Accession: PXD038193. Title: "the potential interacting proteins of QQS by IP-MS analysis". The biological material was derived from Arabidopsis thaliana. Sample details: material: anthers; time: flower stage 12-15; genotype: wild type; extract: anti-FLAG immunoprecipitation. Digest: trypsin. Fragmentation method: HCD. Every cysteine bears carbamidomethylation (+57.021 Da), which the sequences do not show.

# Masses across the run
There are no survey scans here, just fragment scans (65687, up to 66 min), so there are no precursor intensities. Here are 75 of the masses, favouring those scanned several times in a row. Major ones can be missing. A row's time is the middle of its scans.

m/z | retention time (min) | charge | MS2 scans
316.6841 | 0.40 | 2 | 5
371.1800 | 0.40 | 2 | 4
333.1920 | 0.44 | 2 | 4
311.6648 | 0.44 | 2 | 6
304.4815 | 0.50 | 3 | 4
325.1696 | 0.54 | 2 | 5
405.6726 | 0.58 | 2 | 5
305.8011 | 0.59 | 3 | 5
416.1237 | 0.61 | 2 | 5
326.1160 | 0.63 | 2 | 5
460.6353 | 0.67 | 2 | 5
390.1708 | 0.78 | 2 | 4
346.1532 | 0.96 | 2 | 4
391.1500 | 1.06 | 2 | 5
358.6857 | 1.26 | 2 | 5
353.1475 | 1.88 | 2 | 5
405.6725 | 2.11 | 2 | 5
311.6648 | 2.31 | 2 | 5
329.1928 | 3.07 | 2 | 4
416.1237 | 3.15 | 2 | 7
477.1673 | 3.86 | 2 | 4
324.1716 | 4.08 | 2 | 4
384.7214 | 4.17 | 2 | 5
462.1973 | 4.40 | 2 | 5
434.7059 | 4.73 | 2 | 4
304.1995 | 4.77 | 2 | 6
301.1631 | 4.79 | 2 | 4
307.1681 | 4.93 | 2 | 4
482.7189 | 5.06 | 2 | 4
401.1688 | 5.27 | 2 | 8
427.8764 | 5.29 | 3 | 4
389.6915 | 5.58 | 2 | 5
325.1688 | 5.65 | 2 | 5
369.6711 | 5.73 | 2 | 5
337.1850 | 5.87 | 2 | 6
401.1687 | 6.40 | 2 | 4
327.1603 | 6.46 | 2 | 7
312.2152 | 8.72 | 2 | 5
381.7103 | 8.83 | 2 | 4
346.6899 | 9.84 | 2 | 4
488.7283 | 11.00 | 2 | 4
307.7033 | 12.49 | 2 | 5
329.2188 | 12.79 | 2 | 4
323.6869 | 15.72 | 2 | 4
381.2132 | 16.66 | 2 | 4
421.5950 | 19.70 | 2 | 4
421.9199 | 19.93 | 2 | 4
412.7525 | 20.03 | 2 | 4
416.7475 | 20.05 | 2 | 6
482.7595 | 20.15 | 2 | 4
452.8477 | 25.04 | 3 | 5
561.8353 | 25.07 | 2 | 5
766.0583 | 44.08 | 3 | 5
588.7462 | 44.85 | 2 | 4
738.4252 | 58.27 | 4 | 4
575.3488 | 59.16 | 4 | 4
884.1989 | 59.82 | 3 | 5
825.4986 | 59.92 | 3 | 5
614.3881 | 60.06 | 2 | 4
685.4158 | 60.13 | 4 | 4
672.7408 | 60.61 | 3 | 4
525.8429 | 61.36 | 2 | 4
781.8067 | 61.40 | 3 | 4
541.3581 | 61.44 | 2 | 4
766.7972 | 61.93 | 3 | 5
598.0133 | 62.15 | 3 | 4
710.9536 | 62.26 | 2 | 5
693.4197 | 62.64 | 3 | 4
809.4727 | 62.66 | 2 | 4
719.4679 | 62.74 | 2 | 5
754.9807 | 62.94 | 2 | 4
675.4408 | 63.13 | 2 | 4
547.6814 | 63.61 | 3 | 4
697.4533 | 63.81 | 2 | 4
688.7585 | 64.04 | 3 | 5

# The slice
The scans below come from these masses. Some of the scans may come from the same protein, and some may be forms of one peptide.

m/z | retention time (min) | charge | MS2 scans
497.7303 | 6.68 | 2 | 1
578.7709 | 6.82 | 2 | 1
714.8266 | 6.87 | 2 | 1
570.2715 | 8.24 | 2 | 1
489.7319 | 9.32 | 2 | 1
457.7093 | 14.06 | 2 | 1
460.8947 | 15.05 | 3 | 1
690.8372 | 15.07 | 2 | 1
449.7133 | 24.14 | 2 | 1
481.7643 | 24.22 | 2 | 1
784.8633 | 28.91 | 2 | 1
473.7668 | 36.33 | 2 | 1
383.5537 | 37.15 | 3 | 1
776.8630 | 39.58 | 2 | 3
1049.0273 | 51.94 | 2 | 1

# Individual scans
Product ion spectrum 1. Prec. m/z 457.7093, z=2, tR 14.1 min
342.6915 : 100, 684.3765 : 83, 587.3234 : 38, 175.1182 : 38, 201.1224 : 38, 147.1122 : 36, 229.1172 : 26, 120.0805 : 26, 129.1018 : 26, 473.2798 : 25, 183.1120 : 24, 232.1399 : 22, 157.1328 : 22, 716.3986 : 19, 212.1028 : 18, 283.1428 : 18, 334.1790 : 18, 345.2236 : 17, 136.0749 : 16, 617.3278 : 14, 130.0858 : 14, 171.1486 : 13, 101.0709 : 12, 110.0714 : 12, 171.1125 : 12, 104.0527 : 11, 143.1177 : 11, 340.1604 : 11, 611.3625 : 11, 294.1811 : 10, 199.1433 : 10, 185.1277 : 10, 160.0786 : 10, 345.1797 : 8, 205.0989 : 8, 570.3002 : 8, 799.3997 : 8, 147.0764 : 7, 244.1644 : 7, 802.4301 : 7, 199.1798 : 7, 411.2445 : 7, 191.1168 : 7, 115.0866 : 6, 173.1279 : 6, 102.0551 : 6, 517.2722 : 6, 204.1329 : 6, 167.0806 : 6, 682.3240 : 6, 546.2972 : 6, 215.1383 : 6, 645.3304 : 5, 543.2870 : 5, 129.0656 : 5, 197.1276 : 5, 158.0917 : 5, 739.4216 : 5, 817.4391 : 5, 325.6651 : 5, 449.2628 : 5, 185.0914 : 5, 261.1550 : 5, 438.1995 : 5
Ion assignments: y1 = 147.1122; y2 = 204.1329; y4 = 438.1995; y6 = 682.3240; y1-H2O = 129.1018; y1-NH3 = 130.0858; a2 = 205.0989; imm. M = 104.0527
Peptide call: MTMLSM(ox)GK [moderate]; else MTM(ox)LSMGK [very low]
The fragments leave the site open.
Protein: DUF1216 domain-containing protein (At3g28830, A0A654FDI8)
Looks chimeric with: IDPNQIGR, 2+, precursor 456.75. Ions: y1 = 175.1182; b2 = 229.1172; y2 = 232.1399; y3 = 345.2236; y4 = 473.2798; y5 = 587.3234; y6 = 684.3765

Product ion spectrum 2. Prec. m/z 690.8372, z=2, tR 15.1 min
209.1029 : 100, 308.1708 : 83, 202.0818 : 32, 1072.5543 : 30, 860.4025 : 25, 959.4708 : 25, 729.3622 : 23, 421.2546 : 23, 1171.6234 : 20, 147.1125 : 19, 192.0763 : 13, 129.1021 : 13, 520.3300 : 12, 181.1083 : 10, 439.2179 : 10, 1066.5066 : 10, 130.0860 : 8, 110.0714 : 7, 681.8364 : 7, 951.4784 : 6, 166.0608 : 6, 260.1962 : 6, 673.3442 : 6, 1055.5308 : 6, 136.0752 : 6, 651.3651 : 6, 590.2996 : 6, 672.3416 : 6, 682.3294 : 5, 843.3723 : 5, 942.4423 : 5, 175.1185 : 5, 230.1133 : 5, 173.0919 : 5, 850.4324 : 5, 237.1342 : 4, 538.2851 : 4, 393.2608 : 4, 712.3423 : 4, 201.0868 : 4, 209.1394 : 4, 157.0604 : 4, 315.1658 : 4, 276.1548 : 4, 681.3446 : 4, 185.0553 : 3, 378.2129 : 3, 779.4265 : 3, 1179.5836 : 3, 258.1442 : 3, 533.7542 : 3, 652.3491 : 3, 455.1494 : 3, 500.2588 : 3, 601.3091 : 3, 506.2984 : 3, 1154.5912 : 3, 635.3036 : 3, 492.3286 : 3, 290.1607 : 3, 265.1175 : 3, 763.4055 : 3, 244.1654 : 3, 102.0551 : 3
Ion assignments: y1 = 147.1125; y2 = 260.1962; y5 = 635.3036; y6 = 763.4055; y7 = 850.4324; y8 = 951.4784; y9 = 1066.5066; y9^2 = 533.7542; y10 = 1179.5836; y10^2 = 590.2996; b2 = 202.0818; b3 = 315.1658; y1-H2O = 129.1021; y1-NH3 = 130.0860; b2-NH3 = 185.0553; precursor-H2O^2 = 681.8364; precursor-NH3^2 = 682.3294; imm. E = 102.0551
Peptide call: SNLDTSKDEMLK [very high]
Protein: DUF1216 domain-containing protein (At3g28830, A0A654FDI8)

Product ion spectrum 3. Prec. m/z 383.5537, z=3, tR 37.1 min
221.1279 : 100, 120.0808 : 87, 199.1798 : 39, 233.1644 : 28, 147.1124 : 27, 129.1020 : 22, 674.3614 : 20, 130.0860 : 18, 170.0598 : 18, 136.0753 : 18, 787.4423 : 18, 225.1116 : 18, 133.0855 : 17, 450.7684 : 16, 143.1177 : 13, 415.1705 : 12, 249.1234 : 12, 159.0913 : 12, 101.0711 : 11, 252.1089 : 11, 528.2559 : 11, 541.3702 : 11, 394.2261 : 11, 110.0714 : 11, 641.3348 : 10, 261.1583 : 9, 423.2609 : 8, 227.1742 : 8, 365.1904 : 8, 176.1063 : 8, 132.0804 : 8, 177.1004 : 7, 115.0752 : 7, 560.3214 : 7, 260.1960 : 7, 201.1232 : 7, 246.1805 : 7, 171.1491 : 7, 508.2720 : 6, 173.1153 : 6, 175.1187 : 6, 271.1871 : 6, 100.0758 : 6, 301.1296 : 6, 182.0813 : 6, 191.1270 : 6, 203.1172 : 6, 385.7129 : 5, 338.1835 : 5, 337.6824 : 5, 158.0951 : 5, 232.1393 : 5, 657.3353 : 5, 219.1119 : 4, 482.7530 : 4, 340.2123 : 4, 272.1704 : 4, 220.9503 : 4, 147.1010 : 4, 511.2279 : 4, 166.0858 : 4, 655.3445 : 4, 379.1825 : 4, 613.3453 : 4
Ion assignments: y1 = 147.1124; y2 = 260.1960; y3 = 423.2609; y4 = 560.3214; y5 = 674.3614; y5^2 = 337.6824; y6 = 787.4423; y6^2 = 394.2261; y7^2 = 450.7684; b2 = 249.1234; y1-H2O = 129.1020; y1-NH3 = 130.0860; y5-NH3 = 657.3353; y6-NH3^2 = 385.7129; a2 = 221.1279; internal LL-CO = 199.1798; internal LL = 227.1742; internal FL-CO = 233.1644; internal NH = 252.1089; internal FL = 261.1583; internal HY = 301.1296; internal LNH = 365.1904; internal NHY = 415.1705; internal LNHY = 528.2559; imm. H = 110.0714; imm. F = 120.0808; imm. Y = 136.0753
Peptide call: TFLLNHYLK [very high]
Protein: DUF1216 domain-containing protein (At3g28830, A0A654FDI8)

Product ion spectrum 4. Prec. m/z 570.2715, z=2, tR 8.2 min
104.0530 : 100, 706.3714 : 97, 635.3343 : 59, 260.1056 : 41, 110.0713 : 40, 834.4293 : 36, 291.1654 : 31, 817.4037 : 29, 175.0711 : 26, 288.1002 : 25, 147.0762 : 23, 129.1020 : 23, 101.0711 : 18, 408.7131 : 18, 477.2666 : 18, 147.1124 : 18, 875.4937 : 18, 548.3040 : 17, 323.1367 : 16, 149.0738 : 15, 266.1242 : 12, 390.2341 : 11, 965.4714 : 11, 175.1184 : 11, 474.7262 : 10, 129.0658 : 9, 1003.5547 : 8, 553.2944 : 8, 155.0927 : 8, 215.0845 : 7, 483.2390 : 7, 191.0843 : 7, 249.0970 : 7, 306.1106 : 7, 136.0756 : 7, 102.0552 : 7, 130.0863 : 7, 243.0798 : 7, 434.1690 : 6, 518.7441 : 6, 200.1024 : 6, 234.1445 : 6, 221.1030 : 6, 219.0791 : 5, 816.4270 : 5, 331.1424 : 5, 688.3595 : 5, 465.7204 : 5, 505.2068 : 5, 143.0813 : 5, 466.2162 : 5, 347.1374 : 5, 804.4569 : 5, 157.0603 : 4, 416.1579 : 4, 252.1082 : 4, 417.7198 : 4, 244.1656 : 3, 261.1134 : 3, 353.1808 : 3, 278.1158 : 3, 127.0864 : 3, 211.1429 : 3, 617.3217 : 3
Ion assignments: y1 = 147.1124; y2 = 234.1445; y3 = 291.1654; y4 = 390.2341; y5 = 477.2666; y6 = 548.3040; y7 = 635.3343; y8 = 706.3714; y9 = 834.4293; y9^2 = 417.7198; y10 = 965.4714; y10^2 = 483.2390; b2 = 175.0711; b3 = 306.1106; b4 = 434.1690; b5 = 505.2068; y1-H2O = 129.1020; y1-NH3 = 130.0863; y7-H2O = 617.3217; y8-H2O = 688.3595; y9-H2O = 816.4270; y9-NH3 = 817.4037; y9-H2O^2 = 408.7131; y10-NH3^2 = 474.7262; b2-H2O = 157.0603; b3-H2O = 288.1002; b4-H2O = 416.1579; a2 = 147.0762; a3 = 278.1158; internal SM-CO = 191.0843; internal QA = 200.1024; internal SM = 219.0791; internal MQ = 260.1056; internal MQA = 331.1424; internal SMQ = 347.1374; imm. Q = 101.0711; imm. M = 104.0530
Peptide call: SSMQASASVGSK [very high]
Protein: DUF1216 domain-containing protein (At3g28830, A0A654FDI8)

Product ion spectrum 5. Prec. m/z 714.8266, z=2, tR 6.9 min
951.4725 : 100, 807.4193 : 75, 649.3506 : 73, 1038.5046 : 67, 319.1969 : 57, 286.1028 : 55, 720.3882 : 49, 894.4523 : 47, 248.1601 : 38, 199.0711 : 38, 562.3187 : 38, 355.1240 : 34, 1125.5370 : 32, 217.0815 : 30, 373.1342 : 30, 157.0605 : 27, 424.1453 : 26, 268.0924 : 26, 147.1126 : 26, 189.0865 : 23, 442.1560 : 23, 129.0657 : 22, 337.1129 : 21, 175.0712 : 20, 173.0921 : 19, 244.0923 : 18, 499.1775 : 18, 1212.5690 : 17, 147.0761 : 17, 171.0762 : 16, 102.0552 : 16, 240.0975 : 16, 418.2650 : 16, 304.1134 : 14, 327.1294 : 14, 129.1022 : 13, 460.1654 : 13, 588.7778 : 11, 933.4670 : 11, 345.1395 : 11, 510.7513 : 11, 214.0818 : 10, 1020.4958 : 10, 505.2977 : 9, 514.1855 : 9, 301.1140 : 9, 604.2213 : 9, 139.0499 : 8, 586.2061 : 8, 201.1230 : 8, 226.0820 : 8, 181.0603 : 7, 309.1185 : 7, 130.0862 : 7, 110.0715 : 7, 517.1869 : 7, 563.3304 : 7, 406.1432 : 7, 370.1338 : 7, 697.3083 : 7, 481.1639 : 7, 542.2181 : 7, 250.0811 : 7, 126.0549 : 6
Ion assignments: y1 = 147.1126; y2 = 248.1601; y3 = 319.1969; y4 = 418.2650; y5 = 505.2977; y6 = 562.3187; y7 = 649.3506; y8 = 720.3882; y9 = 807.4193; y10 = 894.4523; y11 = 951.4725; y12 = 1038.5046; y13 = 1125.5370; y14 = 1212.5690; b2 = 217.0815; b3 = 304.1134; y1-H2O = 129.1022; y1-NH3 = 130.0862; y11-H2O = 933.4670; y12-H2O = 1020.4958; y12-H2O^2 = 510.7513; b2-H2O = 199.0711; b3-H2O = 286.1028; b4-H2O = 373.1342; b5-H2O = 460.1654; b6-H2O = 517.1869; b7-H2O = 604.2213; a1 = 102.0552; a2 = 189.0865; internal SS-CO = 147.0761; internal SS-H2O = 157.0605; internal AT = 173.0921; internal SS = 175.0712
Peptide call: ESSSSGSSASGSVATK [very high]
Protein: DUF1216 domain-containing protein (At3g28830, A0A654FDI8)

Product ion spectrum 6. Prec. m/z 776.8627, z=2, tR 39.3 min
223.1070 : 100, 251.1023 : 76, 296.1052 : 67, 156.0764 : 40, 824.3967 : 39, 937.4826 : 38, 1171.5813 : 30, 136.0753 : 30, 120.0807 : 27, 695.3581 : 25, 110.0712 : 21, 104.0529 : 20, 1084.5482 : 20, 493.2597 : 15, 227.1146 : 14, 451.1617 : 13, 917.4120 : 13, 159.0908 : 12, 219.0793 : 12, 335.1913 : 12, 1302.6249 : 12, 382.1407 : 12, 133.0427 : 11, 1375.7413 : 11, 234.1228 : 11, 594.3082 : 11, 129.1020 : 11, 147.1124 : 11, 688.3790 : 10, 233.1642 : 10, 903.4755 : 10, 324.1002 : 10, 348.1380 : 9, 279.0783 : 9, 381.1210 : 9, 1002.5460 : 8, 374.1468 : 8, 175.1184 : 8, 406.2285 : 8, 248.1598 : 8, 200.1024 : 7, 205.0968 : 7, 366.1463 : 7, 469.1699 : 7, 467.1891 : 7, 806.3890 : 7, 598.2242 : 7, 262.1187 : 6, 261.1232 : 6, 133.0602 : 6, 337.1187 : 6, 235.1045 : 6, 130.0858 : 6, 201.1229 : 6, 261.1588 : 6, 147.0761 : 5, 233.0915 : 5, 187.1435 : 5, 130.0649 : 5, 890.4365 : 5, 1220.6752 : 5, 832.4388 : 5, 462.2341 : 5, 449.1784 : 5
Ion assignments: y1 = 147.1124; y2 = 248.1598; y3 = 335.1913; y4 = 406.2285; y5 = 493.2597; y6 = 594.3082; y7 = 695.3581; y8 = 824.3967; y9 = 937.4826; y10 = 1084.5482; y11 = 1171.5813; y12 = 1302.6249; b2 = 251.1023; b3 = 382.1407; b4 = 469.1699; y1-H2O = 129.1020; y1-NH3 = 130.0858; y8-H2O = 806.3890; b2-H2O = 233.0915; b4-H2O = 451.1617; a2 = 223.1070; internal MS = 219.0793; internal FI-CO = 233.1642; internal FI = 261.1588; internal MSF-H2O = 348.1380; internal MSF = 366.1463; imm. M = 104.0529; imm. F = 120.0807; imm. Y = 136.0753
Peptide call: SYMSFIETTSASTK [very high]
Protein: DUF1216 domain-containing protein (At3g28830, A0A654FDI8)

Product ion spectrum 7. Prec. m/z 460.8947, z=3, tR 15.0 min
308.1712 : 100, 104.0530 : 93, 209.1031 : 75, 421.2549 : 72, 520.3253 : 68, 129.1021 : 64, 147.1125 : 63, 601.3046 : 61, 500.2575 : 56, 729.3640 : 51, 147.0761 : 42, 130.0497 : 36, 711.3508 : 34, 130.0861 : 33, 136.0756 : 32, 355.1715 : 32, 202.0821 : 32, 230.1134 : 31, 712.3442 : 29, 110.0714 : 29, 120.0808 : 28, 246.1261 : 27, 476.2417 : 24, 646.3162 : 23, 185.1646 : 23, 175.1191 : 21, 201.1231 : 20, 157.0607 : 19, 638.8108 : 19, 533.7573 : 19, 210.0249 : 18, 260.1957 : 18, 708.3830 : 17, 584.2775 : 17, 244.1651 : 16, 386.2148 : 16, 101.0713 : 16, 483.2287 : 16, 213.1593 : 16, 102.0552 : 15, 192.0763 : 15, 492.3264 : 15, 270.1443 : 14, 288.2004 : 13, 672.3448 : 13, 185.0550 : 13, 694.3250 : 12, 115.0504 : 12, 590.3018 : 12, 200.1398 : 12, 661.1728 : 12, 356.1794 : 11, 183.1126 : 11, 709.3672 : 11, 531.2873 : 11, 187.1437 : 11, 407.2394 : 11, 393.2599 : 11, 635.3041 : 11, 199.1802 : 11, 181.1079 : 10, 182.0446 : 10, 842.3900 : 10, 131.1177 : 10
Same neutral mass as scan 2, at another charge and at about the same time. Recurring here: scan 2's b2, y1, y2, y5, y9^2 and y10^2.
Ion assignments: y1 = 147.1125; y2 = 260.1957; y5 = 635.3041; y8^2 = 476.2417; y9^2 = 533.7573; y10^2 = 590.3018; b2 = 202.0821; y1-H2O = 129.1021; y1-NH3 = 130.0861; y11-NH3^2 = 638.8108; b2-NH3 = 185.0550; imm. E = 102.0552; imm. M = 104.0530
Peptide call: SNLDTSKDEMLK [very high]
Protein: DUF1216 domain-containing protein (At3g28830, A0A654FDI8)

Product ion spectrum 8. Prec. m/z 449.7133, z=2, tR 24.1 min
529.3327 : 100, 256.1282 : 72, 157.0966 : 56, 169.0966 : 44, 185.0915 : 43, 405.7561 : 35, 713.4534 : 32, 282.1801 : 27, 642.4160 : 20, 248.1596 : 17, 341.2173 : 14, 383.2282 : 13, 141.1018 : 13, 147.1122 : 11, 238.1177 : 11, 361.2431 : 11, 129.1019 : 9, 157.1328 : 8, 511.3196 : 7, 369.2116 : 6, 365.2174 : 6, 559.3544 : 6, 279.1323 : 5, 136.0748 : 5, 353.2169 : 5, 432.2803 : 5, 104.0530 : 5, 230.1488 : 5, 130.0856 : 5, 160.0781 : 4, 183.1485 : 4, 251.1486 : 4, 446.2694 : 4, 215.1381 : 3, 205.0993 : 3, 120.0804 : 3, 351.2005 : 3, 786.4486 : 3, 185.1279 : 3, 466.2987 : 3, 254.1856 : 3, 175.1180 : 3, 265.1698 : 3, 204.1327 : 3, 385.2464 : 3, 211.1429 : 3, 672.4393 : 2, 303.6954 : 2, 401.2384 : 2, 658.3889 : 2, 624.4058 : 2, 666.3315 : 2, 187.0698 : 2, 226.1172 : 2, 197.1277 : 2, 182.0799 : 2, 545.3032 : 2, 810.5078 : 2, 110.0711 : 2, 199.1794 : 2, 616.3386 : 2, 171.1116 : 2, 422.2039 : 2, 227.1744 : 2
Ion assignments: y1 = 147.1122; y2 = 204.1327; y4 = 422.2039; y6 = 666.3315; y1-H2O = 129.1019; y1-NH3 = 130.0856; a2 = 205.0993; imm. M = 104.0530
Peptide call: MTMLSMGK [high]
Protein: DUF1216 domain-containing protein (At3g28830, A0A654FDI8)
Looks chimeric with: SPAIPALTK, 2+, precursor 449.27. Ions: b2 = 185.0915; y2 = 248.1596; b3 = 256.1282; y3 = 361.2431; b4 = 369.2116; y4 = 432.2803; y5 = 529.3327; y6 = 642.4160; y7 = 713.4534; y8 = 810.5078

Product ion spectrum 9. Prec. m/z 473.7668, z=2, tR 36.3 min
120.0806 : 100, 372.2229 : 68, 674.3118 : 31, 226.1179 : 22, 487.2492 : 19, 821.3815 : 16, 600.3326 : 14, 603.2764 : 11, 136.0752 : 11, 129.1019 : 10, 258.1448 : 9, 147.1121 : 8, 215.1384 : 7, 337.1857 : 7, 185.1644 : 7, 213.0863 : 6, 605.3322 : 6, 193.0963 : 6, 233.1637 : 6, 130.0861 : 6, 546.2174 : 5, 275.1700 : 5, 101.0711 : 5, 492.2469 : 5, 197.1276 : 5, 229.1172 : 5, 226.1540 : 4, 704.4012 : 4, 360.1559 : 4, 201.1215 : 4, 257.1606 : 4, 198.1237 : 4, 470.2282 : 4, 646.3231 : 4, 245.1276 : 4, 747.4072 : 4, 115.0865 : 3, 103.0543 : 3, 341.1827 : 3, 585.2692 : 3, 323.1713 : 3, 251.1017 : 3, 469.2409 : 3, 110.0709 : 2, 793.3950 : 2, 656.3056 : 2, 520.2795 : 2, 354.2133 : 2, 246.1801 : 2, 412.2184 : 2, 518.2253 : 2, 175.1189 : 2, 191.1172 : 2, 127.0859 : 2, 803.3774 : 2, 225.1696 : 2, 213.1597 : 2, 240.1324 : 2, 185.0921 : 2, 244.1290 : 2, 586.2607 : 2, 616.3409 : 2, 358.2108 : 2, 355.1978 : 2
Ion assignments: y1 = 147.1121; y2 = 246.1801; y4 = 492.2469; y5 = 605.3322; y6 = 704.4012; y1-H2O = 129.1019; y1-NH3 = 130.0861; a2 = 215.1384
Peptide call: ELVIDMVK [high]
Protein: DUF1216 domain-containing protein (At3g28830, A0A654FDI8)
Looks chimeric with: KPDFDAFIDPQK, 3+, precursor 474.24. Ions: b2 = 226.1540; y2 = 275.1700; b3 = 341.1827; y3 = 372.2229; y4 = 487.2492; y5 = 600.3326; b5 = 603.2764; b6 = 674.3118; b7 = 821.3815

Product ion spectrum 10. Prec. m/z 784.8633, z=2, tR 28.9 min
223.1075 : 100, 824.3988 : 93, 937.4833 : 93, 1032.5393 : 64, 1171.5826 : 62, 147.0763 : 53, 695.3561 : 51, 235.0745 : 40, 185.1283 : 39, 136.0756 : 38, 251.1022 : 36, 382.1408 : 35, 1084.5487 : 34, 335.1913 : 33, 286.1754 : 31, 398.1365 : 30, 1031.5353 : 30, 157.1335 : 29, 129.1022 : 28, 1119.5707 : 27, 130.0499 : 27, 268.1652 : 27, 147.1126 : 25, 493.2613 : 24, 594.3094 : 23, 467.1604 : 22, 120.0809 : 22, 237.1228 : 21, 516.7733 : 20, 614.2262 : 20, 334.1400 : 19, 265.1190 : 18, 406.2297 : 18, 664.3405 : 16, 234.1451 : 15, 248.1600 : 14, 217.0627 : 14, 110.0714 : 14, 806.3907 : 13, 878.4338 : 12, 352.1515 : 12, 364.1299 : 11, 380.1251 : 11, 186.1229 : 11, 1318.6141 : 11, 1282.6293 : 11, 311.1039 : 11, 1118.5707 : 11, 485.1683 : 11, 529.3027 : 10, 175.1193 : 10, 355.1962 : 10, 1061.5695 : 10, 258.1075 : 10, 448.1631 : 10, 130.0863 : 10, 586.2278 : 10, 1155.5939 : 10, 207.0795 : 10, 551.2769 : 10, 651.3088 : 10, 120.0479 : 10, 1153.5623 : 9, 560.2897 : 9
Against scan 6, this peptide measures about 16.00 Da heavier. The peaks in common include that scan's y4, y5, y6, y7, y8, y9, y10 and y11. Shifted by that mass: scan 6's b3 to 398.1365, b4 to 485.1683, y12 to 1318.6141.
Ion assignments: y1 = 147.1126; y2 = 248.1600; y3 = 335.1913; y4 = 406.2297; y5 = 493.2613; y6 = 594.3094; y7 = 695.3561; y8 = 824.3988; y9 = 937.4833; y10 = 1084.5487; y11 = 1171.5826; y12 = 1318.6141; b2 = 251.1022; b3 = 398.1365; b4 = 485.1683; y1-H2O = 129.1022; y1-NH3 = 130.0863; y8-H2O = 806.3907; y11-H2O = 1153.5623; b3-CH4SO = 334.1400; b3-H2O = 380.1251; b4-H2O = 467.1604; b5-H2O = 614.2262; a2 = 223.1075; internal M(ox)S-CO = 207.0795; internal M(ox)S-H2O = 217.0627; internal M(ox)S = 235.0745; internal YM(ox) = 311.1039; internal M(ox)SF-H2O = 364.1299; internal M(ox)SF = 382.1408; imm. F = 120.0809; imm. Y = 136.0756
Peptide call: SYM(ox)SFIETTSASTK [very high]
Protein: DUF1216 domain-containing protein (At3g28830, A0A654FDI8)

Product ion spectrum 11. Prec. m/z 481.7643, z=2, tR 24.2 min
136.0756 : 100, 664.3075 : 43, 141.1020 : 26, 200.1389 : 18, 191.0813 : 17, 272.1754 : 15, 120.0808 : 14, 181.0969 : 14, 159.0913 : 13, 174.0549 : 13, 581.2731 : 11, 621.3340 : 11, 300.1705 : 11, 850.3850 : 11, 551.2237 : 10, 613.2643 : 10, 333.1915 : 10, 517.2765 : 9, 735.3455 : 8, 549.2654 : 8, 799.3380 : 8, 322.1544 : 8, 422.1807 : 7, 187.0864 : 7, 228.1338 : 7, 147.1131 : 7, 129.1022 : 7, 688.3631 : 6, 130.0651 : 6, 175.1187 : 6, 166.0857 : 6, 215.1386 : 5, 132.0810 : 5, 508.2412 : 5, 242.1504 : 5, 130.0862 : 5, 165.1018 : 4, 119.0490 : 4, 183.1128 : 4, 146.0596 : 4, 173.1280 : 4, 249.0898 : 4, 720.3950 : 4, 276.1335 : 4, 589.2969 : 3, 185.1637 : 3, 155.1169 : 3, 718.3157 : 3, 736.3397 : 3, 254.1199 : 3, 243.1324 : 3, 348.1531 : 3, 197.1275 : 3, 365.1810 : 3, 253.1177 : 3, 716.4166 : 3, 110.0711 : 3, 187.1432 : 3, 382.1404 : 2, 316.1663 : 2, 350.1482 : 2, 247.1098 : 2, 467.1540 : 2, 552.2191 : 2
Relative to scan 9, this peptide measures about 16.00 Da heavier. Shared peaks include scan 9's y1. Shifted by that mass: scan 9's y4 to 508.2412, y5 to 621.3340, y6 to 720.3950.
Ion assignments: y1 = 147.1131; y4 = 508.2412; y5 = 621.3340; y6 = 720.3950; b2 = 243.1324; y1-H2O = 129.1022; y1-NH3 = 130.0862; a2 = 215.1386
Peptide call: ELVIDM(ox)VK [high]
Protein: DUF1216 domain-containing protein (At3g28830, A0A654FDI8)

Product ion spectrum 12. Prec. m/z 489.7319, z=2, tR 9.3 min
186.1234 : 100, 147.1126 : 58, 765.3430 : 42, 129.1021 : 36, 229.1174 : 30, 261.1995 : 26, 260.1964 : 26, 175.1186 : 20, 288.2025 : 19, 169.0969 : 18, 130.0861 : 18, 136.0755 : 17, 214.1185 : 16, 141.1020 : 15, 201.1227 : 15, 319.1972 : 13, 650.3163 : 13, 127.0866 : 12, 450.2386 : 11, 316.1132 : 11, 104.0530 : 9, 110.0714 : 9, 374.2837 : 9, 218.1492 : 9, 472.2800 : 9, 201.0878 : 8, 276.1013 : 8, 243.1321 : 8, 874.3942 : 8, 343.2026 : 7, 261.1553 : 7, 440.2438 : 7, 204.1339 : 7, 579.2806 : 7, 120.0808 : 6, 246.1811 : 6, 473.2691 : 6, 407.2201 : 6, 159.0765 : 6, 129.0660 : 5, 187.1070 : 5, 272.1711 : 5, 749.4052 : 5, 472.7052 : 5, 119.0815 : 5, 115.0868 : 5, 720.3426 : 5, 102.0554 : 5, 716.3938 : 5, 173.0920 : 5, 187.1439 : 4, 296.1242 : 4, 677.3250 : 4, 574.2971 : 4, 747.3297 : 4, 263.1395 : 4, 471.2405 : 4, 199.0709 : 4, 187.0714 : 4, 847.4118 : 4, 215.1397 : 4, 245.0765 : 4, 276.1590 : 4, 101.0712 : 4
Ion assignments: y1 = 147.1126; y2 = 218.1492; y3 = 319.1972; y4 = 450.2386; y5 = 579.2806; y6 = 650.3163; y7 = 765.3430; b2 = 214.1185; y1-H2O = 129.1021; y1-NH3 = 130.0861; y2-NH3 = 201.1227; y7-H2O = 747.3297; a2 = 186.1234; internal DA-CO = 159.0765; internal TA = 173.0920; internal DA = 187.0714; internal AE = 201.0878; internal DAE = 316.1132; imm. E = 102.0554; imm. M = 104.0530
Peptide call: NVDAEMTAK [very high]
Protein: DUF1216 domain-containing protein (At3g28830, A0A654FDI8)

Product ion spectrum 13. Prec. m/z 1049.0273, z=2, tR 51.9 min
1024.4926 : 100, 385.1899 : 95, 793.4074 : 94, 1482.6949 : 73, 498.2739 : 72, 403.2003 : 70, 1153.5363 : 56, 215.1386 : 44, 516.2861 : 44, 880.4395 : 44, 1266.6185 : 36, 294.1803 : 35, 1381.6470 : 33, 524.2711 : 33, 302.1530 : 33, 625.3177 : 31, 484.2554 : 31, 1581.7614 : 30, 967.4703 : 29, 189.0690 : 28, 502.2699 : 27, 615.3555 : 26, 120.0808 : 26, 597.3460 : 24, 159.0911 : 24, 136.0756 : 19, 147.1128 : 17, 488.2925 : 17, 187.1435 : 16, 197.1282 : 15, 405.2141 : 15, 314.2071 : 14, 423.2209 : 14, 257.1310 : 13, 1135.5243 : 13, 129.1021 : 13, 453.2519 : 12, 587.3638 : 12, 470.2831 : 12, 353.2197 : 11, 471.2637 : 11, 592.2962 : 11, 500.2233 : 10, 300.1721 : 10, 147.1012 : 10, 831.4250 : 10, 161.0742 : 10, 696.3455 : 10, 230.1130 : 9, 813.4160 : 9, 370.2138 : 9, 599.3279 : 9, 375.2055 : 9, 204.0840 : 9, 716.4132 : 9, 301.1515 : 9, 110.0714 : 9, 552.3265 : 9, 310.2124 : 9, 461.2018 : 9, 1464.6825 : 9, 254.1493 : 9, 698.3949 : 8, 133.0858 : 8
Ion assignments: y1 = 147.1128; y2 = 294.1803; y3 = 423.2209; y4 = 524.2711; y5 = 625.3177; y7 = 793.4074; y8 = 880.4395; y9 = 967.4703; y10 = 1024.4926; y11 = 1153.5363; y12 = 1266.6185; y13 = 1381.6470; y14 = 1482.6949; y15 = 1581.7614; b2 = 189.0690; b3 = 302.1530; b4 = 403.2003; b5 = 516.2861; b6 = 615.3555; b8 = 831.4250; y1-H2O = 129.1021; y3-H2O = 405.2141; y11-H2O = 1135.5243; y14-H2O = 1464.6825; b4-H2O = 385.1899; b5-H2O = 498.2739; b6-H2O = 597.3460; b7-H2O = 698.3949; b8-H2O = 813.4160; a2 = 161.0742; a4 = 375.2055; a5 = 488.2925; internal IT-CO = 187.1435; internal IT-H2O = 197.1282; internal IT = 215.1386; internal TLV = 314.2071; imm. F = 120.0808
Peptide call: GMITLVTDLEGSSPATTEFK [very high]
Protein: DUF1216 domain-containing protein (At3g28830, A0A654FDI8)

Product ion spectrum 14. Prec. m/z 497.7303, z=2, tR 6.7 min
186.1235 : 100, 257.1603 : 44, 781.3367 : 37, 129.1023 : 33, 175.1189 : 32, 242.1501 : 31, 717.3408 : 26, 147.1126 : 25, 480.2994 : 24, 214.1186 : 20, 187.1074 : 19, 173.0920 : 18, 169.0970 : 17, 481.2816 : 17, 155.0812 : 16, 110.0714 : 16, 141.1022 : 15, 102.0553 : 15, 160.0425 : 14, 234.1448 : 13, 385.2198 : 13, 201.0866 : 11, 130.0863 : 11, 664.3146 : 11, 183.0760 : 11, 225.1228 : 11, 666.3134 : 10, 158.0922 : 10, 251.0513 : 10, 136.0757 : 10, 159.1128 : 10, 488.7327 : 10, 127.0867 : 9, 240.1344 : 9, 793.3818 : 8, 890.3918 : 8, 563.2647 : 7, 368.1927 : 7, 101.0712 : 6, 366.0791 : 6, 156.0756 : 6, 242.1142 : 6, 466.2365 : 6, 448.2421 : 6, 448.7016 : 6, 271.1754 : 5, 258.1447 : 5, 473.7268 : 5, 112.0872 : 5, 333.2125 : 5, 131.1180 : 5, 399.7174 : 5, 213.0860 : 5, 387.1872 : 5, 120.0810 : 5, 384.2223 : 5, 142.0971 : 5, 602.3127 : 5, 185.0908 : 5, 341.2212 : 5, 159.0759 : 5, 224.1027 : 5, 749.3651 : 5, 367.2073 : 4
Compared with scan 12, the neutral mass is about 16.00 Da heavier. The peaks in common include that scan's b2 and y1. Moved by the same mass: scan 12's y4 to 466.2365, y6 to 666.3134, y7 to 781.3367.
Ion assignments: y1 = 147.1126; y4 = 466.2365; y6 = 666.3134; y7 = 781.3367; b2 = 214.1186; y1-H2O = 129.1023; y1-NH3 = 130.0863; y6-CH4SO = 602.3127; y7-CH4SO = 717.3408; a2 = 186.1235; imm. E = 102.0553
Peptide call: NVDAEM(ox)TAK [very high]
Protein: DUF1216 domain-containing protein (At3g28830, A0A654FDI8)

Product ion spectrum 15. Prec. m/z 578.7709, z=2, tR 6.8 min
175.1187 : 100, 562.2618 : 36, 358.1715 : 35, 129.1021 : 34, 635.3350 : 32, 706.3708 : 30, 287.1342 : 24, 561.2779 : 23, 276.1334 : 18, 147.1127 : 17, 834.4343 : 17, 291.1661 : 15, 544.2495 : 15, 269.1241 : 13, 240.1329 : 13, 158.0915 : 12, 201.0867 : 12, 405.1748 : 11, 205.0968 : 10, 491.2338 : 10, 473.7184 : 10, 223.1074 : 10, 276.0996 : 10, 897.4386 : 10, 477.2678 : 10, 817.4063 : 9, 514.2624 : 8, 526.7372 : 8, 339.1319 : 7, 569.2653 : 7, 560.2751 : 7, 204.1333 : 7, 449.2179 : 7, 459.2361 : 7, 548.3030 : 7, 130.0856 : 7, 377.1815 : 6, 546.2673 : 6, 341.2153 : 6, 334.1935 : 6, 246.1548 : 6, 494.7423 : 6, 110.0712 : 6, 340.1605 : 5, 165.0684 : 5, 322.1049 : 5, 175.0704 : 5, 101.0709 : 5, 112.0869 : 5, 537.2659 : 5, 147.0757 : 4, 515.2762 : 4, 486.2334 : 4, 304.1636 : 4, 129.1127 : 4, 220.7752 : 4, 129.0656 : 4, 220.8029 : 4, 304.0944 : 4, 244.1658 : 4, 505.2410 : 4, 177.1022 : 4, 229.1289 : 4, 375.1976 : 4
Ion assignments: y1 = 147.1127; y3 = 291.1661; y5 = 477.2678; y6 = 548.3030; y7 = 635.3350; y8 = 706.3708; y9 = 834.4343; y10^2 = 491.2338; b2 = 175.0704; b3 = 322.1049; y1-H2O = 129.1021; y1-NH3 = 130.0856; y9-NH3 = 817.4063; y10-CH4SO^2 = 459.2361; b3-H2O = 304.0944; a2 = 147.0757; precursor-CH4SO^2 = 546.2673; precursor-H2O^2 = 569.2653; internal QAS-H2O = 269.1241; internal QAS = 287.1342; internal QASA = 358.1715; imm. Q = 101.0709
Peptide call: SSM(ox)QASASVGSK at M+1 [very high]
Protein: DUF1216 domain-containing protein (At3g28830, A0A654FDI8)

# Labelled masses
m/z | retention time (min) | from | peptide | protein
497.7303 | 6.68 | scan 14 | NVDAEM(ox)TAK | DUF1216 domain-containing protein (A0A654FDI8)
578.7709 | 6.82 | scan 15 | SSM(ox)QASASVGSK at M+1 | DUF1216 domain-containing protein (A0A654FDI8)
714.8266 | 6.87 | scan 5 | ESSSSGSSASGSVATK | DUF1216 domain-containing protein (A0A654FDI8)
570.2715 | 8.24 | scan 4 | SSMQASASVGSK | DUF1216 domain-containing protein (A0A654FDI8)
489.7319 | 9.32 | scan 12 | NVDAEMTAK | DUF1216 domain-containing protein (A0A654FDI8)
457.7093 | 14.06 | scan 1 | MTMLSM(ox)GK (site uncertain) | DUF1216 domain-containing protein (A0A654FDI8)
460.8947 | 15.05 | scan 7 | SNLDTSKDEMLK | DUF1216 domain-containing protein (A0A654FDI8)
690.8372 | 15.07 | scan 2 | SNLDTSKDEMLK | DUF1216 domain-containing protein (A0A654FDI8)
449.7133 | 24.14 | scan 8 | MTMLSMGK | DUF1216 domain-containing protein (A0A654FDI8)
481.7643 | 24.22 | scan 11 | ELVIDM(ox)VK | DUF1216 domain-containing protein (A0A654FDI8)
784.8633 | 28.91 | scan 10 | SYM(ox)SFIETTSASTK | DUF1216 domain-containing protein (A0A654FDI8)
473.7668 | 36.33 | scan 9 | ELVIDMVK | DUF1216 domain-containing protein (A0A654FDI8)
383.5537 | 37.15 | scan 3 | TFLLNHYLK | DUF1216 domain-containing protein (A0A654FDI8)
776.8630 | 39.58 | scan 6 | SYMSFIETTSASTK | DUF1216 domain-containing protein (A0A654FDI8)
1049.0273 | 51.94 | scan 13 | GMITLVTDLEGSSPATTEFK | DUF1216 domain-containing protein (A0A654FDI8)

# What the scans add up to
- Scans 1, 2, 3, 4, 5, 6, 7, 8, 9, 10, 11, 12, 13, 14 and 15: 9 peptides of DUF1216 domain-containing protein (At3g28830, A0A654FDI8). These scans cover residues 25-33, 50-69, 77-99, 126-133, 152-159, 224-239, 406-417 and 452-463 of its 539 residues.